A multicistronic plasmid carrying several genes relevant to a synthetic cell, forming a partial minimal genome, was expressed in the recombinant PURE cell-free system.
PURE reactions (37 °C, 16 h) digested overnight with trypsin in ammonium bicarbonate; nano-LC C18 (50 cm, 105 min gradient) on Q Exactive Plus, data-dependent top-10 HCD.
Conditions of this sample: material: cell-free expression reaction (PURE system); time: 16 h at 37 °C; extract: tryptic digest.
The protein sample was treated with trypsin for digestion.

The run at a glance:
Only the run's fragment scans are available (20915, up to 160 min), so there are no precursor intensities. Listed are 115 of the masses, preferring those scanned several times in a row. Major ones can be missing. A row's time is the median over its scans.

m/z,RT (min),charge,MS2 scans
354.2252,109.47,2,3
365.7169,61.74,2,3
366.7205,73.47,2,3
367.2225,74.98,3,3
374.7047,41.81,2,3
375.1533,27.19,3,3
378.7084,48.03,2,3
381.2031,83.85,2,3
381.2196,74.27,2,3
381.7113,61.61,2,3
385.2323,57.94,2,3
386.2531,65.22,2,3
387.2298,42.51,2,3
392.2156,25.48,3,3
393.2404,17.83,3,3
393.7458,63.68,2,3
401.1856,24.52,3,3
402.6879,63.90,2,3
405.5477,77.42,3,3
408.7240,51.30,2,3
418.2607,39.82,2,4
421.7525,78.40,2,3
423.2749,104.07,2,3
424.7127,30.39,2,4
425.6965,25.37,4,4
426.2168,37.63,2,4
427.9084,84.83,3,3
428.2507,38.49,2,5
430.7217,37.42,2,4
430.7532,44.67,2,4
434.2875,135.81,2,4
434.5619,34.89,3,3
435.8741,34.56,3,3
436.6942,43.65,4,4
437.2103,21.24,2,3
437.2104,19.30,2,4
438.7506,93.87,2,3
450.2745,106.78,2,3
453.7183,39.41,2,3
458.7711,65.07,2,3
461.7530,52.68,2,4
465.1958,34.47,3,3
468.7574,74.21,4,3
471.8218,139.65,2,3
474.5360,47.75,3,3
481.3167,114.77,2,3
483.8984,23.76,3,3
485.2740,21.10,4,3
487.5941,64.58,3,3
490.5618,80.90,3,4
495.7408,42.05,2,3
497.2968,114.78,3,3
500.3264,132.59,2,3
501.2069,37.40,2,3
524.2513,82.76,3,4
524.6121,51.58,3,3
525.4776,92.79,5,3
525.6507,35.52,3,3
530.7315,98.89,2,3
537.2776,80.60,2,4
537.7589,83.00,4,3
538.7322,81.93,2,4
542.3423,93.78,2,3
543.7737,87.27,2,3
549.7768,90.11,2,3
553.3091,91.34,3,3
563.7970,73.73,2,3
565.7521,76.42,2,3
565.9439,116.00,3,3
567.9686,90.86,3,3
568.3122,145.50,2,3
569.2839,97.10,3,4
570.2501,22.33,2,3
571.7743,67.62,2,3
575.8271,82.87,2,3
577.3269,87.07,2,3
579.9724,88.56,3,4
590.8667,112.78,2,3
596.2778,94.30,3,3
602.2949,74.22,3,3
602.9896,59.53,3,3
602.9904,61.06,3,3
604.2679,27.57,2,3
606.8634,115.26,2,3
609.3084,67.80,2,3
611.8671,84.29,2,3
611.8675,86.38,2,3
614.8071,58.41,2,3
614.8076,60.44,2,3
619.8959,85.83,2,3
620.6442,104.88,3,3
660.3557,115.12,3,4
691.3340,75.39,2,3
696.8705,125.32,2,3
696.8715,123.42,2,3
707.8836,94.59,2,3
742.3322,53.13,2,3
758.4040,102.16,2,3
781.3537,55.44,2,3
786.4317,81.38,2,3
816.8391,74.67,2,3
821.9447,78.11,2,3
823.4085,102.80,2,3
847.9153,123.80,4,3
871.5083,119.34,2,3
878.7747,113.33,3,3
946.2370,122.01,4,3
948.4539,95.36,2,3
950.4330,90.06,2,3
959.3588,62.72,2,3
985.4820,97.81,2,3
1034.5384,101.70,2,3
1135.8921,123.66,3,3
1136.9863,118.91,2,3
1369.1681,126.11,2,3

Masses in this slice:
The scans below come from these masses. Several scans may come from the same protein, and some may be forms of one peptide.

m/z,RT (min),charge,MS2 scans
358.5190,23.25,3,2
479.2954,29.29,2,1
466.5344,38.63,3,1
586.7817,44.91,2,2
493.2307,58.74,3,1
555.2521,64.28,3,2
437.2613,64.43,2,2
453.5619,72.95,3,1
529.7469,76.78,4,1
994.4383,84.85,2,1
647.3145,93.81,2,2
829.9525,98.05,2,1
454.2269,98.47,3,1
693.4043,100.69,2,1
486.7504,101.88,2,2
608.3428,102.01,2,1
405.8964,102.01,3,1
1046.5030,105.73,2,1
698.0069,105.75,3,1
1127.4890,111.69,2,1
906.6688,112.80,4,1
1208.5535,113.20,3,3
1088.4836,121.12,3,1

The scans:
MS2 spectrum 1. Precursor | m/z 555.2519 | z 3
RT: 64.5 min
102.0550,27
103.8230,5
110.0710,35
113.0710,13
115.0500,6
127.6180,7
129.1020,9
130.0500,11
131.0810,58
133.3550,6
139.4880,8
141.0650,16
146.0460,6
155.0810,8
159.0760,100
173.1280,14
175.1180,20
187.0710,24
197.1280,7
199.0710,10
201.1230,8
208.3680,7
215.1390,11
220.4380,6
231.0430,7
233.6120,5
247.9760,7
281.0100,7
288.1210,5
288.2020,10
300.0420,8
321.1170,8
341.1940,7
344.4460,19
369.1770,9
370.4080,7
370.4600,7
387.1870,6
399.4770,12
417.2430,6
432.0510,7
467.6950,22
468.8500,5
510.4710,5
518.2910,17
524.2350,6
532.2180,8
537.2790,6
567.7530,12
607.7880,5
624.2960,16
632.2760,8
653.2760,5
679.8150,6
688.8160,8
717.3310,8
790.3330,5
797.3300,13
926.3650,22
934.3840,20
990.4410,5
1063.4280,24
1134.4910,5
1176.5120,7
Ion assignments:
ion	m/z
y1	175.1180
y2	288.2020
y3	417.2430
y4	518.2910
y5	926.3650
y6	1063.4280
y6^2	532.2180
y7	1176.5120
y8^2	632.2760
y9^2	688.8160
b2	159.0760
b3	288.1210
y9-H2O^2	679.8150
b2-H2O	141.0650
a2	131.0810
int. LS-CO	173.1280
int. GE	187.0710
int. LS	201.1230
int. GELS	387.1870
immonium E	102.0550
immonium H	110.0710
ID: TGELSIHC[Glutathione]TELR - very likely
Protein: Lysine--tRNA ligase (lysS, P0A8N3, Escherichia coli) (or a close relative)

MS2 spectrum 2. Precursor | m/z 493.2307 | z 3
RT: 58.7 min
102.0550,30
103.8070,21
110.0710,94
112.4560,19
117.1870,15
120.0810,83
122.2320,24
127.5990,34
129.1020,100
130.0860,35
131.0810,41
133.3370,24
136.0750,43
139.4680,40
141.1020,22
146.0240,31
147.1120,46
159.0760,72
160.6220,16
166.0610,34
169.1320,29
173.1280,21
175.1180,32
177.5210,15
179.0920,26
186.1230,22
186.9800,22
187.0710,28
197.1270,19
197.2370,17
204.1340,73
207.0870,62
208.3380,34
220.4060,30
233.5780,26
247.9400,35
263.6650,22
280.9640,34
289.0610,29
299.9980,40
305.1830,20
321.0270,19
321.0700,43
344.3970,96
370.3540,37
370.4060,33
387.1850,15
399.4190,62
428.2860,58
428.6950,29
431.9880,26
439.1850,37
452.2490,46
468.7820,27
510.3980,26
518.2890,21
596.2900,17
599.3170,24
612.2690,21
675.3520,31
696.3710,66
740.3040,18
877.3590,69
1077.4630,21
Against scan 1, the neutral mass is about 186.06 Da lighter. Recurring here: scan 1's b2, y1 and y4. Shifted by that mass, divided by the ion's charge: scan 1's y5 to 740.3040, y6 to 877.3590, y6^2 to 439.1850.
Ion assignments:
ion	m/z
y1	175.1180
y4	518.2890
y5	740.3040
y6	877.3590
y6^2	439.1850
y8	1077.4630
b2	159.0760
a2	131.0810
immonium E	102.0550
immonium H	110.0710
ID: TGELSIHC[Cysteinyl]TELR - likely
Protein: Lysine--tRNA ligase (lysS, P0A8N3, Escherichia coli) (or a close relative), if the peptide is right

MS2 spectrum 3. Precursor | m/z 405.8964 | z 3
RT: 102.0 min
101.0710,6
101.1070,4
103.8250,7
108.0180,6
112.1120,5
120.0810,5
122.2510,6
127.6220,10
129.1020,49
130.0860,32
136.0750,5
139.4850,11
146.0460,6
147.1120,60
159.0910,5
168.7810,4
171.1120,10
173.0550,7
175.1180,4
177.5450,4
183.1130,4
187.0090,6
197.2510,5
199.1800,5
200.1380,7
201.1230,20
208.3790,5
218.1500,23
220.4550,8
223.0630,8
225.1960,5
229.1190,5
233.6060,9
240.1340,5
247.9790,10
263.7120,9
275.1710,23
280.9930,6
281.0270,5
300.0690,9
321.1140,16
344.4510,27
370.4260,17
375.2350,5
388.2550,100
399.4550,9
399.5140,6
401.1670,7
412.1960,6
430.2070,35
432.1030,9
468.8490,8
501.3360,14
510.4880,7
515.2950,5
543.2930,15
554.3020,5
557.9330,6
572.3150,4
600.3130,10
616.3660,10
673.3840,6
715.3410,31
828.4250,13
Ion assignments:
ion	m/z
y1	147.1120
y2	218.1500
y3	275.1710
y4	388.2550
y5	501.3360
y6	616.3660
y7	673.3840
b3	430.2070
b4	543.2930
b5	600.3130
b6	715.3410
b7	828.4250
y1-H2O	129.1020
y1-NH3	130.0860
y2-H2O	200.1380
y2-NH3	201.1230
b3-H2O	412.1960
a1	101.1070
a4	515.2950
a5	572.3150
int. LG	171.1120
int. GD	173.0550
int. DL	229.1190
int. DLGD	401.1670
immonium W	159.0910
ID: KWDLGDILGAK - near certain
Protein: Lysine--tRNA ligase (lysS, P0A8N3, Escherichia coli)

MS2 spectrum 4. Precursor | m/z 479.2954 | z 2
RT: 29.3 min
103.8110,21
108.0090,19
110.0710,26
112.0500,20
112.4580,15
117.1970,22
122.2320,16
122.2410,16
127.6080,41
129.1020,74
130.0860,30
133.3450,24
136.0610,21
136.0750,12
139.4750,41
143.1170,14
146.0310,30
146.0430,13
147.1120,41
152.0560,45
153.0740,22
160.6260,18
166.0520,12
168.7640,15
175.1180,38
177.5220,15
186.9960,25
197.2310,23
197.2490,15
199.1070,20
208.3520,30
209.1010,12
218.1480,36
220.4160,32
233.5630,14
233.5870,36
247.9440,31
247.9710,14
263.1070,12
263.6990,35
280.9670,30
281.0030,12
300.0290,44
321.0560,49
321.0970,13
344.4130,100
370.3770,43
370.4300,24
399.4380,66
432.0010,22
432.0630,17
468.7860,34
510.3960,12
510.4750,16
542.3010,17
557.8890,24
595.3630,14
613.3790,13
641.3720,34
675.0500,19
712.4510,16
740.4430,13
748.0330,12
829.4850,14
Ion assignments:
ion	m/z
y1	147.1120
y2	218.1480
y8	829.4850
b7	740.4430
y1-H2O	129.1020
y1-NH3	130.0860
y6-H2O	641.3720
a7	712.4510
ID: KAVERVGAK - long shot
Protein: Carbamoyl phosphate synthase large chain (carB, A0A643CL85, Anaplasma marginale), if the peptide is right

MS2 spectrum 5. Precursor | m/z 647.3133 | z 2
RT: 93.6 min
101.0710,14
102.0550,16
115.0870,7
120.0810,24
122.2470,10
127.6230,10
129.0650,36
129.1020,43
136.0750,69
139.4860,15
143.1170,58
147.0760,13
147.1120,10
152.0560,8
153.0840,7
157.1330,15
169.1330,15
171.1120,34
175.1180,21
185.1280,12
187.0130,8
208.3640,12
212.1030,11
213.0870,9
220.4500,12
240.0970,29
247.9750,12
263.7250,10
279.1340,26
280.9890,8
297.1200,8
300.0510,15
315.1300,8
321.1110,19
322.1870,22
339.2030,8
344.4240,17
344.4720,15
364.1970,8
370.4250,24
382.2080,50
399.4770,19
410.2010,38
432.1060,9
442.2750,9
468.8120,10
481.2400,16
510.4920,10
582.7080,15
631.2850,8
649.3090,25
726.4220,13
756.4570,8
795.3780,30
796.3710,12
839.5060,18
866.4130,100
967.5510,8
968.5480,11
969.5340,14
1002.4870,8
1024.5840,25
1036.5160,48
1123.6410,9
Ion assignments:
ion	m/z
y1	175.1180
y2	322.1870
y6	795.3780
y7	866.4130
y9	1036.5160
b3	315.1300
y5-NH3	631.2850
b2-H2O	240.0970
b3-H2O	297.1200
b4-H2O	410.2010
b5-H2O	481.2400
a1	102.0550
immonium Q	101.0710
immonium F	120.0810
ID: EQGIAFPNDFR - near certain
Protein: Lysine--tRNA ligase (lysS, P0A8N3, Escherichia coli)

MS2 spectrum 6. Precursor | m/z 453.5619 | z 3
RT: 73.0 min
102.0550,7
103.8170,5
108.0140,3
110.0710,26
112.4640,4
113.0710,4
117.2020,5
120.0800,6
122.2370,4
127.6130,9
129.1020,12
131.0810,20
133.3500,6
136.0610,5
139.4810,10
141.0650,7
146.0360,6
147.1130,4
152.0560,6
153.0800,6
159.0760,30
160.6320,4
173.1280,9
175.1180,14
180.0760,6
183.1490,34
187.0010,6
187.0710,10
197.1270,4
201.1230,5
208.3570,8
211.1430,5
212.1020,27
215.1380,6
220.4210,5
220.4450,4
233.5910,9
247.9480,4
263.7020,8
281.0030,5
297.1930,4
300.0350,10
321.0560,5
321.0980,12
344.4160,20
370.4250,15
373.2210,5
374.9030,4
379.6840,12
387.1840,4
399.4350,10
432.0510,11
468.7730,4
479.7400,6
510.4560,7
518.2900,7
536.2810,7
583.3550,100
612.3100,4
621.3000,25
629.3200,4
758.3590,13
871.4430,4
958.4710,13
Against scan 1, this peptide measures about 305.07 Da lighter. Recurring here: that scan's b2, y1 and y4. Moved by the same mass, divided by the ion's charge: scan 1's y5 to 621.3000, y6 to 758.3590, y6^2 to 379.6840, y7 to 871.4430, y8^2 to 479.7400.
Ion assignments:
ion	m/z
y1	175.1180
y4	518.2900
y5	621.3000
y6	758.3590
y6^2	379.6840
y7	871.4430
y8	958.4710
y8^2	479.7400
y9^2	536.2810
y11^2	629.3200
b2	159.0760
b2-H2O	141.0650
a2	131.0810
int. GELS	387.1840
immonium E	102.0550
immonium H	110.0710
ID: TGELSIHCTELR - near certain
Protein: Lysine--tRNA ligase (lysS, P0A8N3, Escherichia coli) (or a close relative)

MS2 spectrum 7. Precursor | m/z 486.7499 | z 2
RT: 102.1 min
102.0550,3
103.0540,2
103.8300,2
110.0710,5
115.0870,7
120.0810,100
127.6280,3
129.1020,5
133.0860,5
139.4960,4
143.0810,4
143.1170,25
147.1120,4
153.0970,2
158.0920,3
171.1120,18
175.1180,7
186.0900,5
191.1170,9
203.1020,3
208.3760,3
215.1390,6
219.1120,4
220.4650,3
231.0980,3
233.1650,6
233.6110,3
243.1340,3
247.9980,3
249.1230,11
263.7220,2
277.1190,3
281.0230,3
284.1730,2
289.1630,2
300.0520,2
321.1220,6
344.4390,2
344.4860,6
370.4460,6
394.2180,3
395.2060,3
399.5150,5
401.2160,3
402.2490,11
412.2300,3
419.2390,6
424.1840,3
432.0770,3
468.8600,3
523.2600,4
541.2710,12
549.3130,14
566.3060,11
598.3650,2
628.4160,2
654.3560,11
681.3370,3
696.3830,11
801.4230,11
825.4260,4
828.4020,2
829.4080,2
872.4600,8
Ion assignments:
ion	m/z
y1	175.1180
y3	289.1630
y4	402.2490
y5	549.3130
y6	696.3830
y7	825.4260
b2	277.1190
b3	424.1840
y1-NH3	158.0920
a2	249.1230
immonium E	102.0550
immonium F	120.0810
ID: FEFFIGGR - near certain
Protein: Lysine--tRNA ligase (lysS, P0A8N3, Escherichia coli) (or a close relative)

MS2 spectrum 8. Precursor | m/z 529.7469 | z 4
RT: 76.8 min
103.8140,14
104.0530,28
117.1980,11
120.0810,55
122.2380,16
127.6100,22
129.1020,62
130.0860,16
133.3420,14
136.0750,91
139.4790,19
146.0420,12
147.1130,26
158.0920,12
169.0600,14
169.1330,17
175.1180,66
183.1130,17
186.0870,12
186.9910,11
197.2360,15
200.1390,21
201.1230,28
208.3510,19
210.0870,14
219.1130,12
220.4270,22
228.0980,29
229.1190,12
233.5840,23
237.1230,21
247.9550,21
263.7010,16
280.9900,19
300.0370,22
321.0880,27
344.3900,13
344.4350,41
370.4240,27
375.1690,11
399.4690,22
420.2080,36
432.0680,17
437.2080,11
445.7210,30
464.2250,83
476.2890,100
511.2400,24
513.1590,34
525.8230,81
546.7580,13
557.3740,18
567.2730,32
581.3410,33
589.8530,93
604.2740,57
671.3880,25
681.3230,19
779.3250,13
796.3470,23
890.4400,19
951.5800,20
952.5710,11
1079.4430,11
Ion assignments:
ion	m/z
y1	147.1130
y4	420.2080
y5	567.2730
y6	681.3230
y7	796.3470
b7	890.4400
b7^2	445.7210
b8^2	511.2400
b9^2	546.7580
b10^2	604.2740
y1-H2O	129.1020
y1-NH3	130.0860
y2-H2O	200.1390
y2-NH3	201.1230
y7-NH3	779.3250
b7-NH3^2	437.2080
immonium M	104.0530
immonium F	120.0810
immonium Y	136.0750
ID: KYRPETDMADLDNFDSAK - near certain
Protein: Lysine--tRNA ligase (lysS, P0A8N3, Escherichia coli)

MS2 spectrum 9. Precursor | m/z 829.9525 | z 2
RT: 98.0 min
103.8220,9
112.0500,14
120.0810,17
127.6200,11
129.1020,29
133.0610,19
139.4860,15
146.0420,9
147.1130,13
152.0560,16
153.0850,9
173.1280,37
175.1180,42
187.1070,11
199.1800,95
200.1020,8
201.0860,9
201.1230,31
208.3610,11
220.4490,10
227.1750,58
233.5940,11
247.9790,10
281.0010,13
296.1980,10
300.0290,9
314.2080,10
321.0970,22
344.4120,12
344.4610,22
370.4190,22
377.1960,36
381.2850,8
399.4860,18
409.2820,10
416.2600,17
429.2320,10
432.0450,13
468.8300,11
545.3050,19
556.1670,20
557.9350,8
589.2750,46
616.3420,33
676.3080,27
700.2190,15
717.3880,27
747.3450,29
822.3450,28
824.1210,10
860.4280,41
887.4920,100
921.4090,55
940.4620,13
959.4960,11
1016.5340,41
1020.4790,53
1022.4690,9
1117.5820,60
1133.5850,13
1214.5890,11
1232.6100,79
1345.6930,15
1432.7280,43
Ion assignments:
ion	m/z
y1	175.1180
y3	416.2600
y4	545.3050
y5	616.3420
y6	717.3880
y8	887.4920
y9	1016.5340
y10	1117.5820
y11	1232.6100
y12	1345.6930
y13	1432.7280
b2	227.1750
b3	314.2080
y11-H2O	1214.5890
b3-H2O	296.1980
b4-H2O	409.2820
a2	199.1800
int. LS-CO	173.1280
int. AE	201.0860
int. LS	201.1230
int. LSID	429.2320
ID: ILSIDTEGLTAEQIR - near certain
Protein: Putative selenoprotein YdfZ (ydfZ, P64465, Escherichia coli)

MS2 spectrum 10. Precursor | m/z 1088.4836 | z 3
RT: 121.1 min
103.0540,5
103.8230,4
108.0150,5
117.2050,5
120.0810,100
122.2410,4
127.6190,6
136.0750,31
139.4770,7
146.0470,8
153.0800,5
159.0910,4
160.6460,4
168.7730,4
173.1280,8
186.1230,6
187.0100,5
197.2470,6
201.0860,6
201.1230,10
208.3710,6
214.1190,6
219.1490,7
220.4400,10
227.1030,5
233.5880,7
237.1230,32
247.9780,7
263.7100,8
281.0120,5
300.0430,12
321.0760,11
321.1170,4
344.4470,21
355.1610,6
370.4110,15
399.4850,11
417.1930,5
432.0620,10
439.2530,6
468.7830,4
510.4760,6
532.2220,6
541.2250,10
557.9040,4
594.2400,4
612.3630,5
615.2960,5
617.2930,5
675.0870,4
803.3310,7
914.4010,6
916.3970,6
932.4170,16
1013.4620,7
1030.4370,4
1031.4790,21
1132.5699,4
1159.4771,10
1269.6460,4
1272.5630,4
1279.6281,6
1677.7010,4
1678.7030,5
Ion assignments: no ion series assigned
ID: no confident match

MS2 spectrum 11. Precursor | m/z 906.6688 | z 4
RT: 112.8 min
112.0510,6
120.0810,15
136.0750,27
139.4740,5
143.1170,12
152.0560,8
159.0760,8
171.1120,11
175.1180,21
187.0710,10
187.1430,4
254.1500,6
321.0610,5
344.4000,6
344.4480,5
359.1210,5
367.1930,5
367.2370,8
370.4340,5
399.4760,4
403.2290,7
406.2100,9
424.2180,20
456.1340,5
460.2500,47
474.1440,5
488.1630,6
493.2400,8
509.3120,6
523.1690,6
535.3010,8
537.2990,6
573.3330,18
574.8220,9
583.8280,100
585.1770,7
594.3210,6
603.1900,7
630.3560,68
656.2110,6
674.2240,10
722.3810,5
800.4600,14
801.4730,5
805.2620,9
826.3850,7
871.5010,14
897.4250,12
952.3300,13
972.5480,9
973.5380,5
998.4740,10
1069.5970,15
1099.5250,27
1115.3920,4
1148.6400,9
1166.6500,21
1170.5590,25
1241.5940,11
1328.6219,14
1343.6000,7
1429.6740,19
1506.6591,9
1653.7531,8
Ion assignments:
ion	m/z
y1	175.1180
y3	403.2290
y4	460.2500
y5	573.3330
y6	630.3560
y8	800.4600
y9	871.5010
y10	972.5480
y11	1069.5970
y11^2	535.3010
y12	1166.6500
y12^2	583.8280
b2	187.0710
b4	359.1210
b5	474.1440
b6	603.1900
b7	674.2240
b8	805.2620
b9	952.3300
b10	1115.3920
y12-H2O	1148.6400
y12-H2O^2	574.8220
b5-H2O	456.1340
b6-H2O	585.1770
b7-H2O	656.2110
a2	159.0760
int. PPTAG	424.2180
int. YDED	523.1690
int. PPTAGL	537.2990
immonium F	120.0810
immonium Y	136.0750
ID: DAGDDEAMFYDEDYVTALEHGLPPTAGLGIGIDR - near certain
Protein: Lysine--tRNA ligase (lysS, P0A8N3, Escherichia coli)
Probably mixed in: GITITSAATTAFWSGMAK/2 at m/z 907.46, with b2 171.1120, y4 406.2100, y5 493.2400, y7 826.3850, y8 897.4250, y9 998.4740, y10 1099.5250, y11 1170.5590, y12 1241.5940, y13 1328.6219, y14 1429.6740

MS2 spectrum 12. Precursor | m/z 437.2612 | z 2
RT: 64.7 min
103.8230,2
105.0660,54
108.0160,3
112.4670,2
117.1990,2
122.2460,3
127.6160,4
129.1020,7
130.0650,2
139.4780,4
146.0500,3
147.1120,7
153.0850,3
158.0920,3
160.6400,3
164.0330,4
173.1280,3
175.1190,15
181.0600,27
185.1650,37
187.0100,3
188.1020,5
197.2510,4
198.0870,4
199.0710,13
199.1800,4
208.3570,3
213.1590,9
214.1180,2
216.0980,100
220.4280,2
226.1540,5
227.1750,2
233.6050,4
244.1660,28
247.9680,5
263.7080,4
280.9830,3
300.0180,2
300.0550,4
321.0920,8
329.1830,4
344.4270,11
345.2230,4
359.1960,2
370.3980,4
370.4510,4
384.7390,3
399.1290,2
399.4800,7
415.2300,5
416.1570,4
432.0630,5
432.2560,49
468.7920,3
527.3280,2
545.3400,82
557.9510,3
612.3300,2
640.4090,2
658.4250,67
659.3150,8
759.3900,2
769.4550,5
Ion assignments:
ion	m/z
y1	175.1190
y3	345.2230
y4	432.2560
y5	545.3400
y6	658.4250
b2	216.0980
b3	329.1830
y1-NH3	158.0920
y4-NH3	415.2300
y5-H2O	527.3280
y6-H2O	640.4090
y7-NH3	769.4550
y7-H2O^2	384.7390
b2-H2O	198.0870
b2-NH3	199.0710
a2	188.1020
int. IL-CO	199.1800
int. IL	227.1750
ID: SQILSGIR - near certain
Protein: Lysine--tRNA ligase (lysS, P0A8N3, Escherichia coli)

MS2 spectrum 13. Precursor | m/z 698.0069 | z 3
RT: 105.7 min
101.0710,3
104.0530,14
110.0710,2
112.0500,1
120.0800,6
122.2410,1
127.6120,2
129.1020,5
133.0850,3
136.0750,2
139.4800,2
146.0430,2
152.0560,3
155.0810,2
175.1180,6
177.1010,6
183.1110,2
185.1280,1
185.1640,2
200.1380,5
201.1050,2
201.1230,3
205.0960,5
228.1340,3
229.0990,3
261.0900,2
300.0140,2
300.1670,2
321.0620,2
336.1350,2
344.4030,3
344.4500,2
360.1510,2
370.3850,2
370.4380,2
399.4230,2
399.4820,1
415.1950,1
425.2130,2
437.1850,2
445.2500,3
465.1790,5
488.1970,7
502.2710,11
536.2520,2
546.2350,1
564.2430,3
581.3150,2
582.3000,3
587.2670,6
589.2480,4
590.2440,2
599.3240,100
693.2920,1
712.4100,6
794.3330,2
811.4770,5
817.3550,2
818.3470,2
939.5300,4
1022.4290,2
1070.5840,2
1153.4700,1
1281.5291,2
Ion assignments:
ion	m/z
y1	175.1180
y5	445.2500
y6	502.2710
y7	599.3240
y7^2	300.1670
y8	712.4100
y9	811.4770
y10	939.5300
y11	1070.5840
b2	205.0960
b3	336.1350
b4	465.1790
b5	564.2430
b6	693.2920
b7	794.3330
b9	1022.4290
b10	1153.4700
b11	1281.5291
y7-NH3	582.3000
b5-H2O	546.2350
a2	177.1010
a4	437.1850
a5	536.2520
int. PG	155.0810
int. QV-CO	200.1380
int. PM-CO	201.1050
int. QV	228.1340
int. PM	229.0990
int. ME	261.0900
int. PGGAAA	425.2130
int. PMMQ	488.1970
int. PMMQV	587.2670
immonium Q	101.0710
immonium M	104.0530
immonium F	120.0800
ID: GFMEVETPMMQVIPGGAAAR - near certain
Protein: Lysine--tRNA ligase (lysS, P0A8N3, Escherichia coli)

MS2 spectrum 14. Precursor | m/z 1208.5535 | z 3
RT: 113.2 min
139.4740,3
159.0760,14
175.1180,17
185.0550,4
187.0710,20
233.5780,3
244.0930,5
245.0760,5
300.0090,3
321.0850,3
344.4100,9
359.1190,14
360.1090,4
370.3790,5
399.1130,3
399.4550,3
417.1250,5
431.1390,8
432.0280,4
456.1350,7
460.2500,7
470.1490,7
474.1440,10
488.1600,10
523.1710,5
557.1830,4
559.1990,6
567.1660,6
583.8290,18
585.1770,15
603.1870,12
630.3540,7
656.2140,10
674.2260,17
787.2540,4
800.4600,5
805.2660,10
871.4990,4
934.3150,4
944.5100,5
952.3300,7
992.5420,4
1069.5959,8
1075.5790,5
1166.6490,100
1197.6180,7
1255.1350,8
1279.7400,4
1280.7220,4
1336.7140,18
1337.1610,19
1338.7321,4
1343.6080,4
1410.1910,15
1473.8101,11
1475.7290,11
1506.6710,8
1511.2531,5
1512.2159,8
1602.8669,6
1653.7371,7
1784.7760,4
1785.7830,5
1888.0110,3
The same neutral mass as scan 11, in a different charge state and at about the same time. Recurring here: that scan's y1, y4, y6, y8, y9, y11, y12 and y12^2.
Ion assignments:
ion	m/z
y1	175.1180
y4	460.2500
y6	630.3540
y8	800.4600
y9	871.4990
y11	1069.5959
y12	1166.6490
y12^2	583.8290
y13	1279.7400
y15	1473.8101
y16	1602.8669
y19	1888.0110
y19^2	944.5100
y21^2	1075.5790
y23^2	1197.6180
y24^2	1255.1350
y26^2	1410.1910
y27^2	1475.7290
y28^2	1511.2531
b2	187.0710
b3	244.0930
b4	359.1190
b5	474.1440
b6	603.1870
b7	674.2260
b8	805.2660
b9	952.3300
b5-H2O	456.1350
b6-H2O	585.1770
b7-H2O	656.2140
b8-H2O	787.2540
b9-H2O	934.3150
a2	159.0760
int. DE	245.0760
int. GDDE	417.1250
int. DDEA	431.1390
ID: DAGDDEAMFYDEDYVTALEHGLPPTAGLGIGIDR - near certain
Protein: Lysine--tRNA ligase (lysS, P0A8N3, Escherichia coli)

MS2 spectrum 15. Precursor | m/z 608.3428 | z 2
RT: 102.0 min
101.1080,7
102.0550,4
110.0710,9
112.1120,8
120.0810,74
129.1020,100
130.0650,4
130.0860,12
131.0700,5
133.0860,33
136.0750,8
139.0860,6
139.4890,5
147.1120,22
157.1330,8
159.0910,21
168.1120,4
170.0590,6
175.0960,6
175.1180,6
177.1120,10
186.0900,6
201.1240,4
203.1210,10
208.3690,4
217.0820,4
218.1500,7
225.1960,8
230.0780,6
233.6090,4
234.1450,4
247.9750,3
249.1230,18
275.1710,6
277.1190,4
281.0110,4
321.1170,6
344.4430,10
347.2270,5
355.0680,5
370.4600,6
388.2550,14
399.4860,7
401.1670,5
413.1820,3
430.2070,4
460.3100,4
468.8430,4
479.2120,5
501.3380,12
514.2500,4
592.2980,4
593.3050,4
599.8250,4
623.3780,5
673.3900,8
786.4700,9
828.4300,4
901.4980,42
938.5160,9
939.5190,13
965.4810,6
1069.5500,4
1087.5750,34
The same neutral mass as scan 3, in a different charge state and at about the same time. The peaks in common include that scan's b3, b7, y1, y2, y3, y4, y5 and y7.
Ion assignments:
ion	m/z
y1	147.1120
y2	218.1500
y3	275.1710
y4	388.2550
y5	501.3380
y7	673.3900
y8	786.4700
y9	901.4980
y10	1087.5750
b3	430.2070
b7	828.4300
y1-H2O	129.1020
y1-NH3	130.0860
y2-NH3	201.1240
b3-NH3	413.1820
a1	101.1080
precursor-NH3^2	599.8250
int. DLGD	401.1670
immonium W	159.0910
ID: KWDLGDILGAK - near certain
Protein: Lysine--tRNA ligase (lysS, P0A8N3, Escherichia coli)
Probably mixed in: FESEVYILSK/2 at m/z 607.82, with y2 234.1450, b2 277.1190, y3 347.2270, y4 460.3100, y5 623.3780, y8 938.5160

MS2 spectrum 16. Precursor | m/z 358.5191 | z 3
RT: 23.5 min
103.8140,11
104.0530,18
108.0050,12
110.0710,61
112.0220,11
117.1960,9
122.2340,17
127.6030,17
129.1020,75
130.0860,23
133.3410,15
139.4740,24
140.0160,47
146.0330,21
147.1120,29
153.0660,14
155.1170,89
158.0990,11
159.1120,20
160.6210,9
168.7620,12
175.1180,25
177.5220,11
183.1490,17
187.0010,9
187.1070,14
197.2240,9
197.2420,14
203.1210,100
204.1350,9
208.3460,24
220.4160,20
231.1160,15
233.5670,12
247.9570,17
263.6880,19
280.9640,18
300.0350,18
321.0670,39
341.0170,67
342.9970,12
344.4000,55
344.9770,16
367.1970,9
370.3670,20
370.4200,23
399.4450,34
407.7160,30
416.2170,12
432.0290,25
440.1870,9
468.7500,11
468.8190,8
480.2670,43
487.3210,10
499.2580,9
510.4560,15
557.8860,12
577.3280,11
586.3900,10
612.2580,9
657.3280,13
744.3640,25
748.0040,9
Ion assignments:
ion	m/z
y1	147.1120
y2	204.1350
y5	499.2580
y7	657.3280
y8	744.3640
b2	231.1160
y1-H2O	129.1020
y1-NH3	130.0860
y2-NH3	187.1070
a2	203.1210
immonium M	104.0530
immonium H	110.0710
ID: VMVSGTGHTGK - near certain
Protein: Putative selenoprotein YdfZ (ydfZ, P64465, Escherichia coli)

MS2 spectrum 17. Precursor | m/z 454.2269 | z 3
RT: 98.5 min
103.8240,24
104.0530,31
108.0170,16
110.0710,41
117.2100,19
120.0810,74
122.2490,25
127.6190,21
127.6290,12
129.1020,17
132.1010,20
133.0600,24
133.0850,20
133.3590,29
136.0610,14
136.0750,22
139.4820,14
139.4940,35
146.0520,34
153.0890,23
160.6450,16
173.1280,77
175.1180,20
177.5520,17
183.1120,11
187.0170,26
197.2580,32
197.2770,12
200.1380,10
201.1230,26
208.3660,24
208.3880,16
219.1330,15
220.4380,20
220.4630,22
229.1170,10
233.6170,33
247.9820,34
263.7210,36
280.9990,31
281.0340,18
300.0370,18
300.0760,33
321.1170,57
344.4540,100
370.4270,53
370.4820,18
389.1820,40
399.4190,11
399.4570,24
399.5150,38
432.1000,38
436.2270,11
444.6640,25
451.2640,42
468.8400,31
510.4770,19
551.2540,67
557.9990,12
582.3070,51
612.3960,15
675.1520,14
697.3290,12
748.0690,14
Ion assignments:
ion	m/z
y1	175.1180
y3	451.2640
y4	582.3070
y5	697.3290
b4	436.2270
b5	551.2540
immonium M	104.0530
immonium H	110.0710
immonium Y	136.0750
ID: HNALDLDMYLR - very likely
Protein: Lysine--tRNA ligase (lysS, P0A8N3, Escherichia coli) (or a close relative)

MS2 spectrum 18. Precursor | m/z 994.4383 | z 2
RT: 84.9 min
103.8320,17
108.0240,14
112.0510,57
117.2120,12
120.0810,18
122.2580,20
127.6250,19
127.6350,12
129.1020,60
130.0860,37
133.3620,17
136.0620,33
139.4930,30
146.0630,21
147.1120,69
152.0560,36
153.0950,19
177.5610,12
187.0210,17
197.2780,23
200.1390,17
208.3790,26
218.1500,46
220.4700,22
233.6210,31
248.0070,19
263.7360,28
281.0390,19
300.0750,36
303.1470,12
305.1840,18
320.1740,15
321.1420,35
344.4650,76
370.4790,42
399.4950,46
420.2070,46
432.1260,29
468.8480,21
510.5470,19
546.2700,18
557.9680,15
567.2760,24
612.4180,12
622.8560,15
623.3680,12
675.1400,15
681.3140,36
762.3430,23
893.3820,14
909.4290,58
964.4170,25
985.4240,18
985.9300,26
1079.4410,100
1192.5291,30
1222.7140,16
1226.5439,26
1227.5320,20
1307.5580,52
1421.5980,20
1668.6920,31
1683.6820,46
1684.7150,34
Compared with scan 8, this peptide measures about 128.10 Da lighter. Shared peaks include scan 8's y1, y4, y5 and y6. Moved by the same mass: scan 8's b7 to 762.3430 (b6 here).
Ion assignments:
ion	m/z
y1	147.1120
y2	218.1500
y3	305.1840
y4	420.2070
y5	567.2760
y6	681.3140
y8	909.4290
y11	1226.5439
y15	1668.6920
b2	320.1740
b4	546.2700
b6	762.3430
b7	893.3820
b8	964.4170
b9	1079.4410
b10	1192.5291
b11	1307.5580
b12	1421.5980
b14	1683.6820
y1-H2O	129.1020
y1-NH3	130.0860
y2-H2O	200.1390
b2-NH3	303.1470
precursor-H2O^2	985.4240
precursor-NH3^2	985.9300
immonium F	120.0810
ID: YRPETDMADLDNFDSAK - near certain
Protein: Lysine--tRNA ligase (lysS, P0A8N3, Escherichia coli)

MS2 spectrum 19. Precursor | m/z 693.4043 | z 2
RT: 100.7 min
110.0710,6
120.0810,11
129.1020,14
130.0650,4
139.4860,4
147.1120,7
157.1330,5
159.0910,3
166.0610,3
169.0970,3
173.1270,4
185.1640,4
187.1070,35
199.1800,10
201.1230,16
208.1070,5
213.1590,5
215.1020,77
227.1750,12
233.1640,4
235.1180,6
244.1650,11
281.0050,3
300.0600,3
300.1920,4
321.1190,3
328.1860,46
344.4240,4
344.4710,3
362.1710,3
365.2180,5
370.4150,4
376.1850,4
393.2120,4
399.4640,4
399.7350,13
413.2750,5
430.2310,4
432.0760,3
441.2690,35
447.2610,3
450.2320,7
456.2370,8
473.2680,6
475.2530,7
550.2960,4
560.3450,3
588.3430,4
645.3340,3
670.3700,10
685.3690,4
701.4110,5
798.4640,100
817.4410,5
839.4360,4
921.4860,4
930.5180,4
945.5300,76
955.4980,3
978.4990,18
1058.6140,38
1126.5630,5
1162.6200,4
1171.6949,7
Ion assignments:
ion	m/z
y1	147.1120
y6	701.4110
y7	798.4640
y7^2	399.7350
y8	945.5300
y8^2	473.2680
y9	1058.6140
y10	1171.6949
b2	215.1020
b3	328.1860
b4	441.2690
b5	588.3430
y1-H2O	129.1020
a2	187.1070
a3	300.1920
a4	413.2750
a5	560.3450
int. PA	169.0970
int. VI-CO	185.1640
int. IL-CO	199.1800
int. VI	213.1590
int. IL	227.1750
int. PAMR	456.2370
immonium F	120.0810
ID: DVILFPAMRPVK - near certain
Protein: Lysine--tRNA ligase (lysS, P0A8N3, Escherichia coli)

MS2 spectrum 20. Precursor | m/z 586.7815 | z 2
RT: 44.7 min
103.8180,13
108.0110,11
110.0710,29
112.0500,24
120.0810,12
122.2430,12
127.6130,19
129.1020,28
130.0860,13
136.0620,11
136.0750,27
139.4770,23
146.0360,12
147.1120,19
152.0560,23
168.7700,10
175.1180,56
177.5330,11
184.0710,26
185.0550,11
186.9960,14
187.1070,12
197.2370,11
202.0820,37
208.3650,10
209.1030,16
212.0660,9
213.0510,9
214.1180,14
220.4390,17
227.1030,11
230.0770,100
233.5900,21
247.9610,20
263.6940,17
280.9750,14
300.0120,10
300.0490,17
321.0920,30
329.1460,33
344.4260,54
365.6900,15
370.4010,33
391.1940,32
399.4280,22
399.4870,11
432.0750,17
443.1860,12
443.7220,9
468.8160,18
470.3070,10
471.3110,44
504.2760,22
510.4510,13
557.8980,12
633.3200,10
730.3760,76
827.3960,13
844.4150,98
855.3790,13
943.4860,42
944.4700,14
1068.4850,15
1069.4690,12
Ion assignments:
ion	m/z
y1	175.1180
y3	391.1940
y4	504.2760
y5	633.3200
y6	730.3760
y6^2	365.6900
y7	844.4150
y8	943.4860
b2	230.0770
b3	329.1460
b4	443.1860
y7-NH3	827.3960
b2-H2O	212.0660
b2-NH3	213.0510
a2	202.0820
ID: NDVNPEITDR - near certain
Protein: Lysine--tRNA ligase (lysS, P0A8N3, Escherichia coli) (or a close relative)

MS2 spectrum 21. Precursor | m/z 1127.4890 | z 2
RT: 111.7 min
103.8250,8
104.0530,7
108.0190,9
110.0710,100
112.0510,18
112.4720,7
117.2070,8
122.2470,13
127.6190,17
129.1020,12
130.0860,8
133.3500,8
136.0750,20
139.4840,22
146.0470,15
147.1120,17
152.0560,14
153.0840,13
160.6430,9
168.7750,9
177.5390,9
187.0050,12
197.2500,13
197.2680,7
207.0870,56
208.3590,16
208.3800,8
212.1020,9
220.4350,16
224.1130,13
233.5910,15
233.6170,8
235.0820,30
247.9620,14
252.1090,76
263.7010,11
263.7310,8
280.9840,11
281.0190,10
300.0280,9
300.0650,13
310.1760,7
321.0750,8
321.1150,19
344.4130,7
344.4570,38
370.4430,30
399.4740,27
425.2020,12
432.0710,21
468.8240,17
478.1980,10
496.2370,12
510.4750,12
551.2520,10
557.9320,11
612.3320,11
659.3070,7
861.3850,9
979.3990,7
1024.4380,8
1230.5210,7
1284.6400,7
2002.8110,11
Ion assignments:
ion	m/z
y1	147.1120
y2	310.1760
y3	425.2020
y4	496.2370
y5	659.3070
y7	861.3850
y8	1024.4380
b2	252.1090
b4	478.1980
b10	1230.5210
y1-H2O	129.1020
y1-NH3	130.0860
b2-NH3	235.0820
a2	224.1130
immonium M	104.0530
immonium H	110.0710
immonium Y	136.0750
ID: HNPEFTMMELYMAYADYK - near certain
Protein: Lysine--tRNA ligase (lysS, P0A8N3, Escherichia coli)

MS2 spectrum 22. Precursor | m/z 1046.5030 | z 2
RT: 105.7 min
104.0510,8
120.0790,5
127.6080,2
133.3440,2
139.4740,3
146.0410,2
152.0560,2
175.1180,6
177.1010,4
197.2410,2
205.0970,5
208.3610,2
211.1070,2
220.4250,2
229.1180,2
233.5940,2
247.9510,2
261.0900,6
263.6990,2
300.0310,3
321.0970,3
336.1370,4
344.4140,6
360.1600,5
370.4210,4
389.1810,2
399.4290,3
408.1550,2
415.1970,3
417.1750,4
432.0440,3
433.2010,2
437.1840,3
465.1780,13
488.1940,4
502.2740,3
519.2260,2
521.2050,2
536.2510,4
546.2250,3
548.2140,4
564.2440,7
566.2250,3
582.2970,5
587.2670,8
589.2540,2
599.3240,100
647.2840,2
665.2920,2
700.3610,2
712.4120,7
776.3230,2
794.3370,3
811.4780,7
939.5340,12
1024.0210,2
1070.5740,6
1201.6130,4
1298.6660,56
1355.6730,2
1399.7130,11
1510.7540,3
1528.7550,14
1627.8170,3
The same neutral mass as scan 13, in a different charge state and at about the same time. Recurring here: scan 13's b7, y1, y6, y7, y8, y9, y10 and y11.
Ion assignments:
ion	m/z
y1	175.1180
y6	502.2740
y7	599.3240
y8	712.4120
y9	811.4780
y10	939.5340
y11	1070.5740
y12	1201.6130
y13	1298.6660
y14	1399.7130
y14^2	700.3610
y15	1528.7550
y16	1627.8170
b2	205.0970
b3	336.1370
b4	465.1780
b5	564.2440
b7	794.3370
y7-NH3	582.2970
y15-H2O	1510.7540
b7-H2O	776.3230
a2	177.1010
a4	437.1840
a5	536.2510
int. EV-H2O	211.1070
int. EV	229.1180
int. ME	261.0900
int. MEV	360.1600
int. FME	408.1550
int. PMMQV	587.2670
immonium M	104.0510
immonium F	120.0790
ID: GFMEVETPMMQVIPGGAAAR - near certain
Protein: Lysine--tRNA ligase (lysS, P0A8N3, Escherichia coli)

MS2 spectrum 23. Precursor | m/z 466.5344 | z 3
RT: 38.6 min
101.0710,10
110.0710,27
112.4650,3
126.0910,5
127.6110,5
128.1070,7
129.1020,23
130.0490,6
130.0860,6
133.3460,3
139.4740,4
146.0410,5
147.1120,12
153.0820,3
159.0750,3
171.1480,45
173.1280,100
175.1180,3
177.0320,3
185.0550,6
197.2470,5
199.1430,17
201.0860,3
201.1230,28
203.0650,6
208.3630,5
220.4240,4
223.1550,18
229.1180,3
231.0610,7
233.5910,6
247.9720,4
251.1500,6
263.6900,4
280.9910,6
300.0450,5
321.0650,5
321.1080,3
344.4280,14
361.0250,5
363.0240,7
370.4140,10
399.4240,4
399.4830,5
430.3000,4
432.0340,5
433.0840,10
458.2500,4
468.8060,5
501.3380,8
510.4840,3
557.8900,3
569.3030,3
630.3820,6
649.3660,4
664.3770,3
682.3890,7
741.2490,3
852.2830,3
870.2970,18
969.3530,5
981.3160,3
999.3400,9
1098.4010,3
Ion assignments:
ion	m/z
y1	147.1120
y5	870.2970
y6	999.3400
y7	1098.4010
b2	201.1230
y1-H2O	129.1020
y1-NH3	130.0860
y5-H2O	852.2830
y6-H2O	981.3160
a2	173.1280
ID: TVVVEGC[Glutathione]EEK - very likely
Protein: Putative selenoprotein YdfZ (ydfZ, P64465, Escherichia coli)

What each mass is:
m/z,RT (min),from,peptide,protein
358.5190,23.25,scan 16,VMVSGTGHTGK,ydfZ
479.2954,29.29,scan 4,KAVERVGAK (only a guess),"carB, if the peptide is right"
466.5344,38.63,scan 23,TVVVEGC[Glutathione]EEK,ydfZ
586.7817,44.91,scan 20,NDVNPEITDR,lysS (or a close relative)
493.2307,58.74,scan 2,TGELSIHC[Cysteinyl]TELR (uncertain),"lysS (or a close relative), if the peptide is right"
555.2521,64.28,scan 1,TGELSIHC[Glutathione]TELR,lysS (or a close relative)
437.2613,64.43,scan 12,SQILSGIR,lysS
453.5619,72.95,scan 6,TGELSIHCTELR,lysS (or a close relative)
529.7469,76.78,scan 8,KYRPETDMADLDNFDSAK,lysS
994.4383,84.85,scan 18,YRPETDMADLDNFDSAK,lysS
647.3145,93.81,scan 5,EQGIAFPNDFR,lysS
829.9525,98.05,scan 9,ILSIDTEGLTAEQIR,ydfZ
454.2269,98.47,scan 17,HNALDLDMYLR,lysS (or a close relative)
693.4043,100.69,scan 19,DVILFPAMRPVK,lysS
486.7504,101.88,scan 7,FEFFIGGR,lysS (or a close relative)
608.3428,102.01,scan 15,KWDLGDILGAK,lysS
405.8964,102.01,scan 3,KWDLGDILGAK,lysS
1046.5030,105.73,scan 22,GFMEVETPMMQVIPGGAAAR,lysS
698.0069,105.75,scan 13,GFMEVETPMMQVIPGGAAAR,lysS
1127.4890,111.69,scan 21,HNPEFTMMELYMAYADYK,lysS
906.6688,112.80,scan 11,DAGDDEAMFYDEDYVTALEHGLPPTAGLGIGIDR,lysS
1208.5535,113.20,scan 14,DAGDDEAMFYDEDYVTALEHGLPPTAGLGIGIDR,lysS
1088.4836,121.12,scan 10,unlabelled,-

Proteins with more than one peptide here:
- Scans 1, 3, 5, 6, 7, 8, 11, 12, 13, 14, 15, 17, 18, 19, 20, 21 and 22: 13 peptides of Lysine--tRNA ligase (lysS, P0A8N3, Escherichia coli). These scans cover residues 31-41, 115-125, 133-144, 188-195, 202-221, 227-237, 271-288, 335-352, 404-421, 448-481 and 494-505 of its 505 residues. 4 of the peptides could also come from a close relative. Scan 2 may belong here too.
- Scans 9, 16 and 23: 3 peptides of Putative selenoprotein YdfZ (ydfZ, P64465, Escherichia coli). These scans cover residues 17-42 and 46-55 of its 67 residues.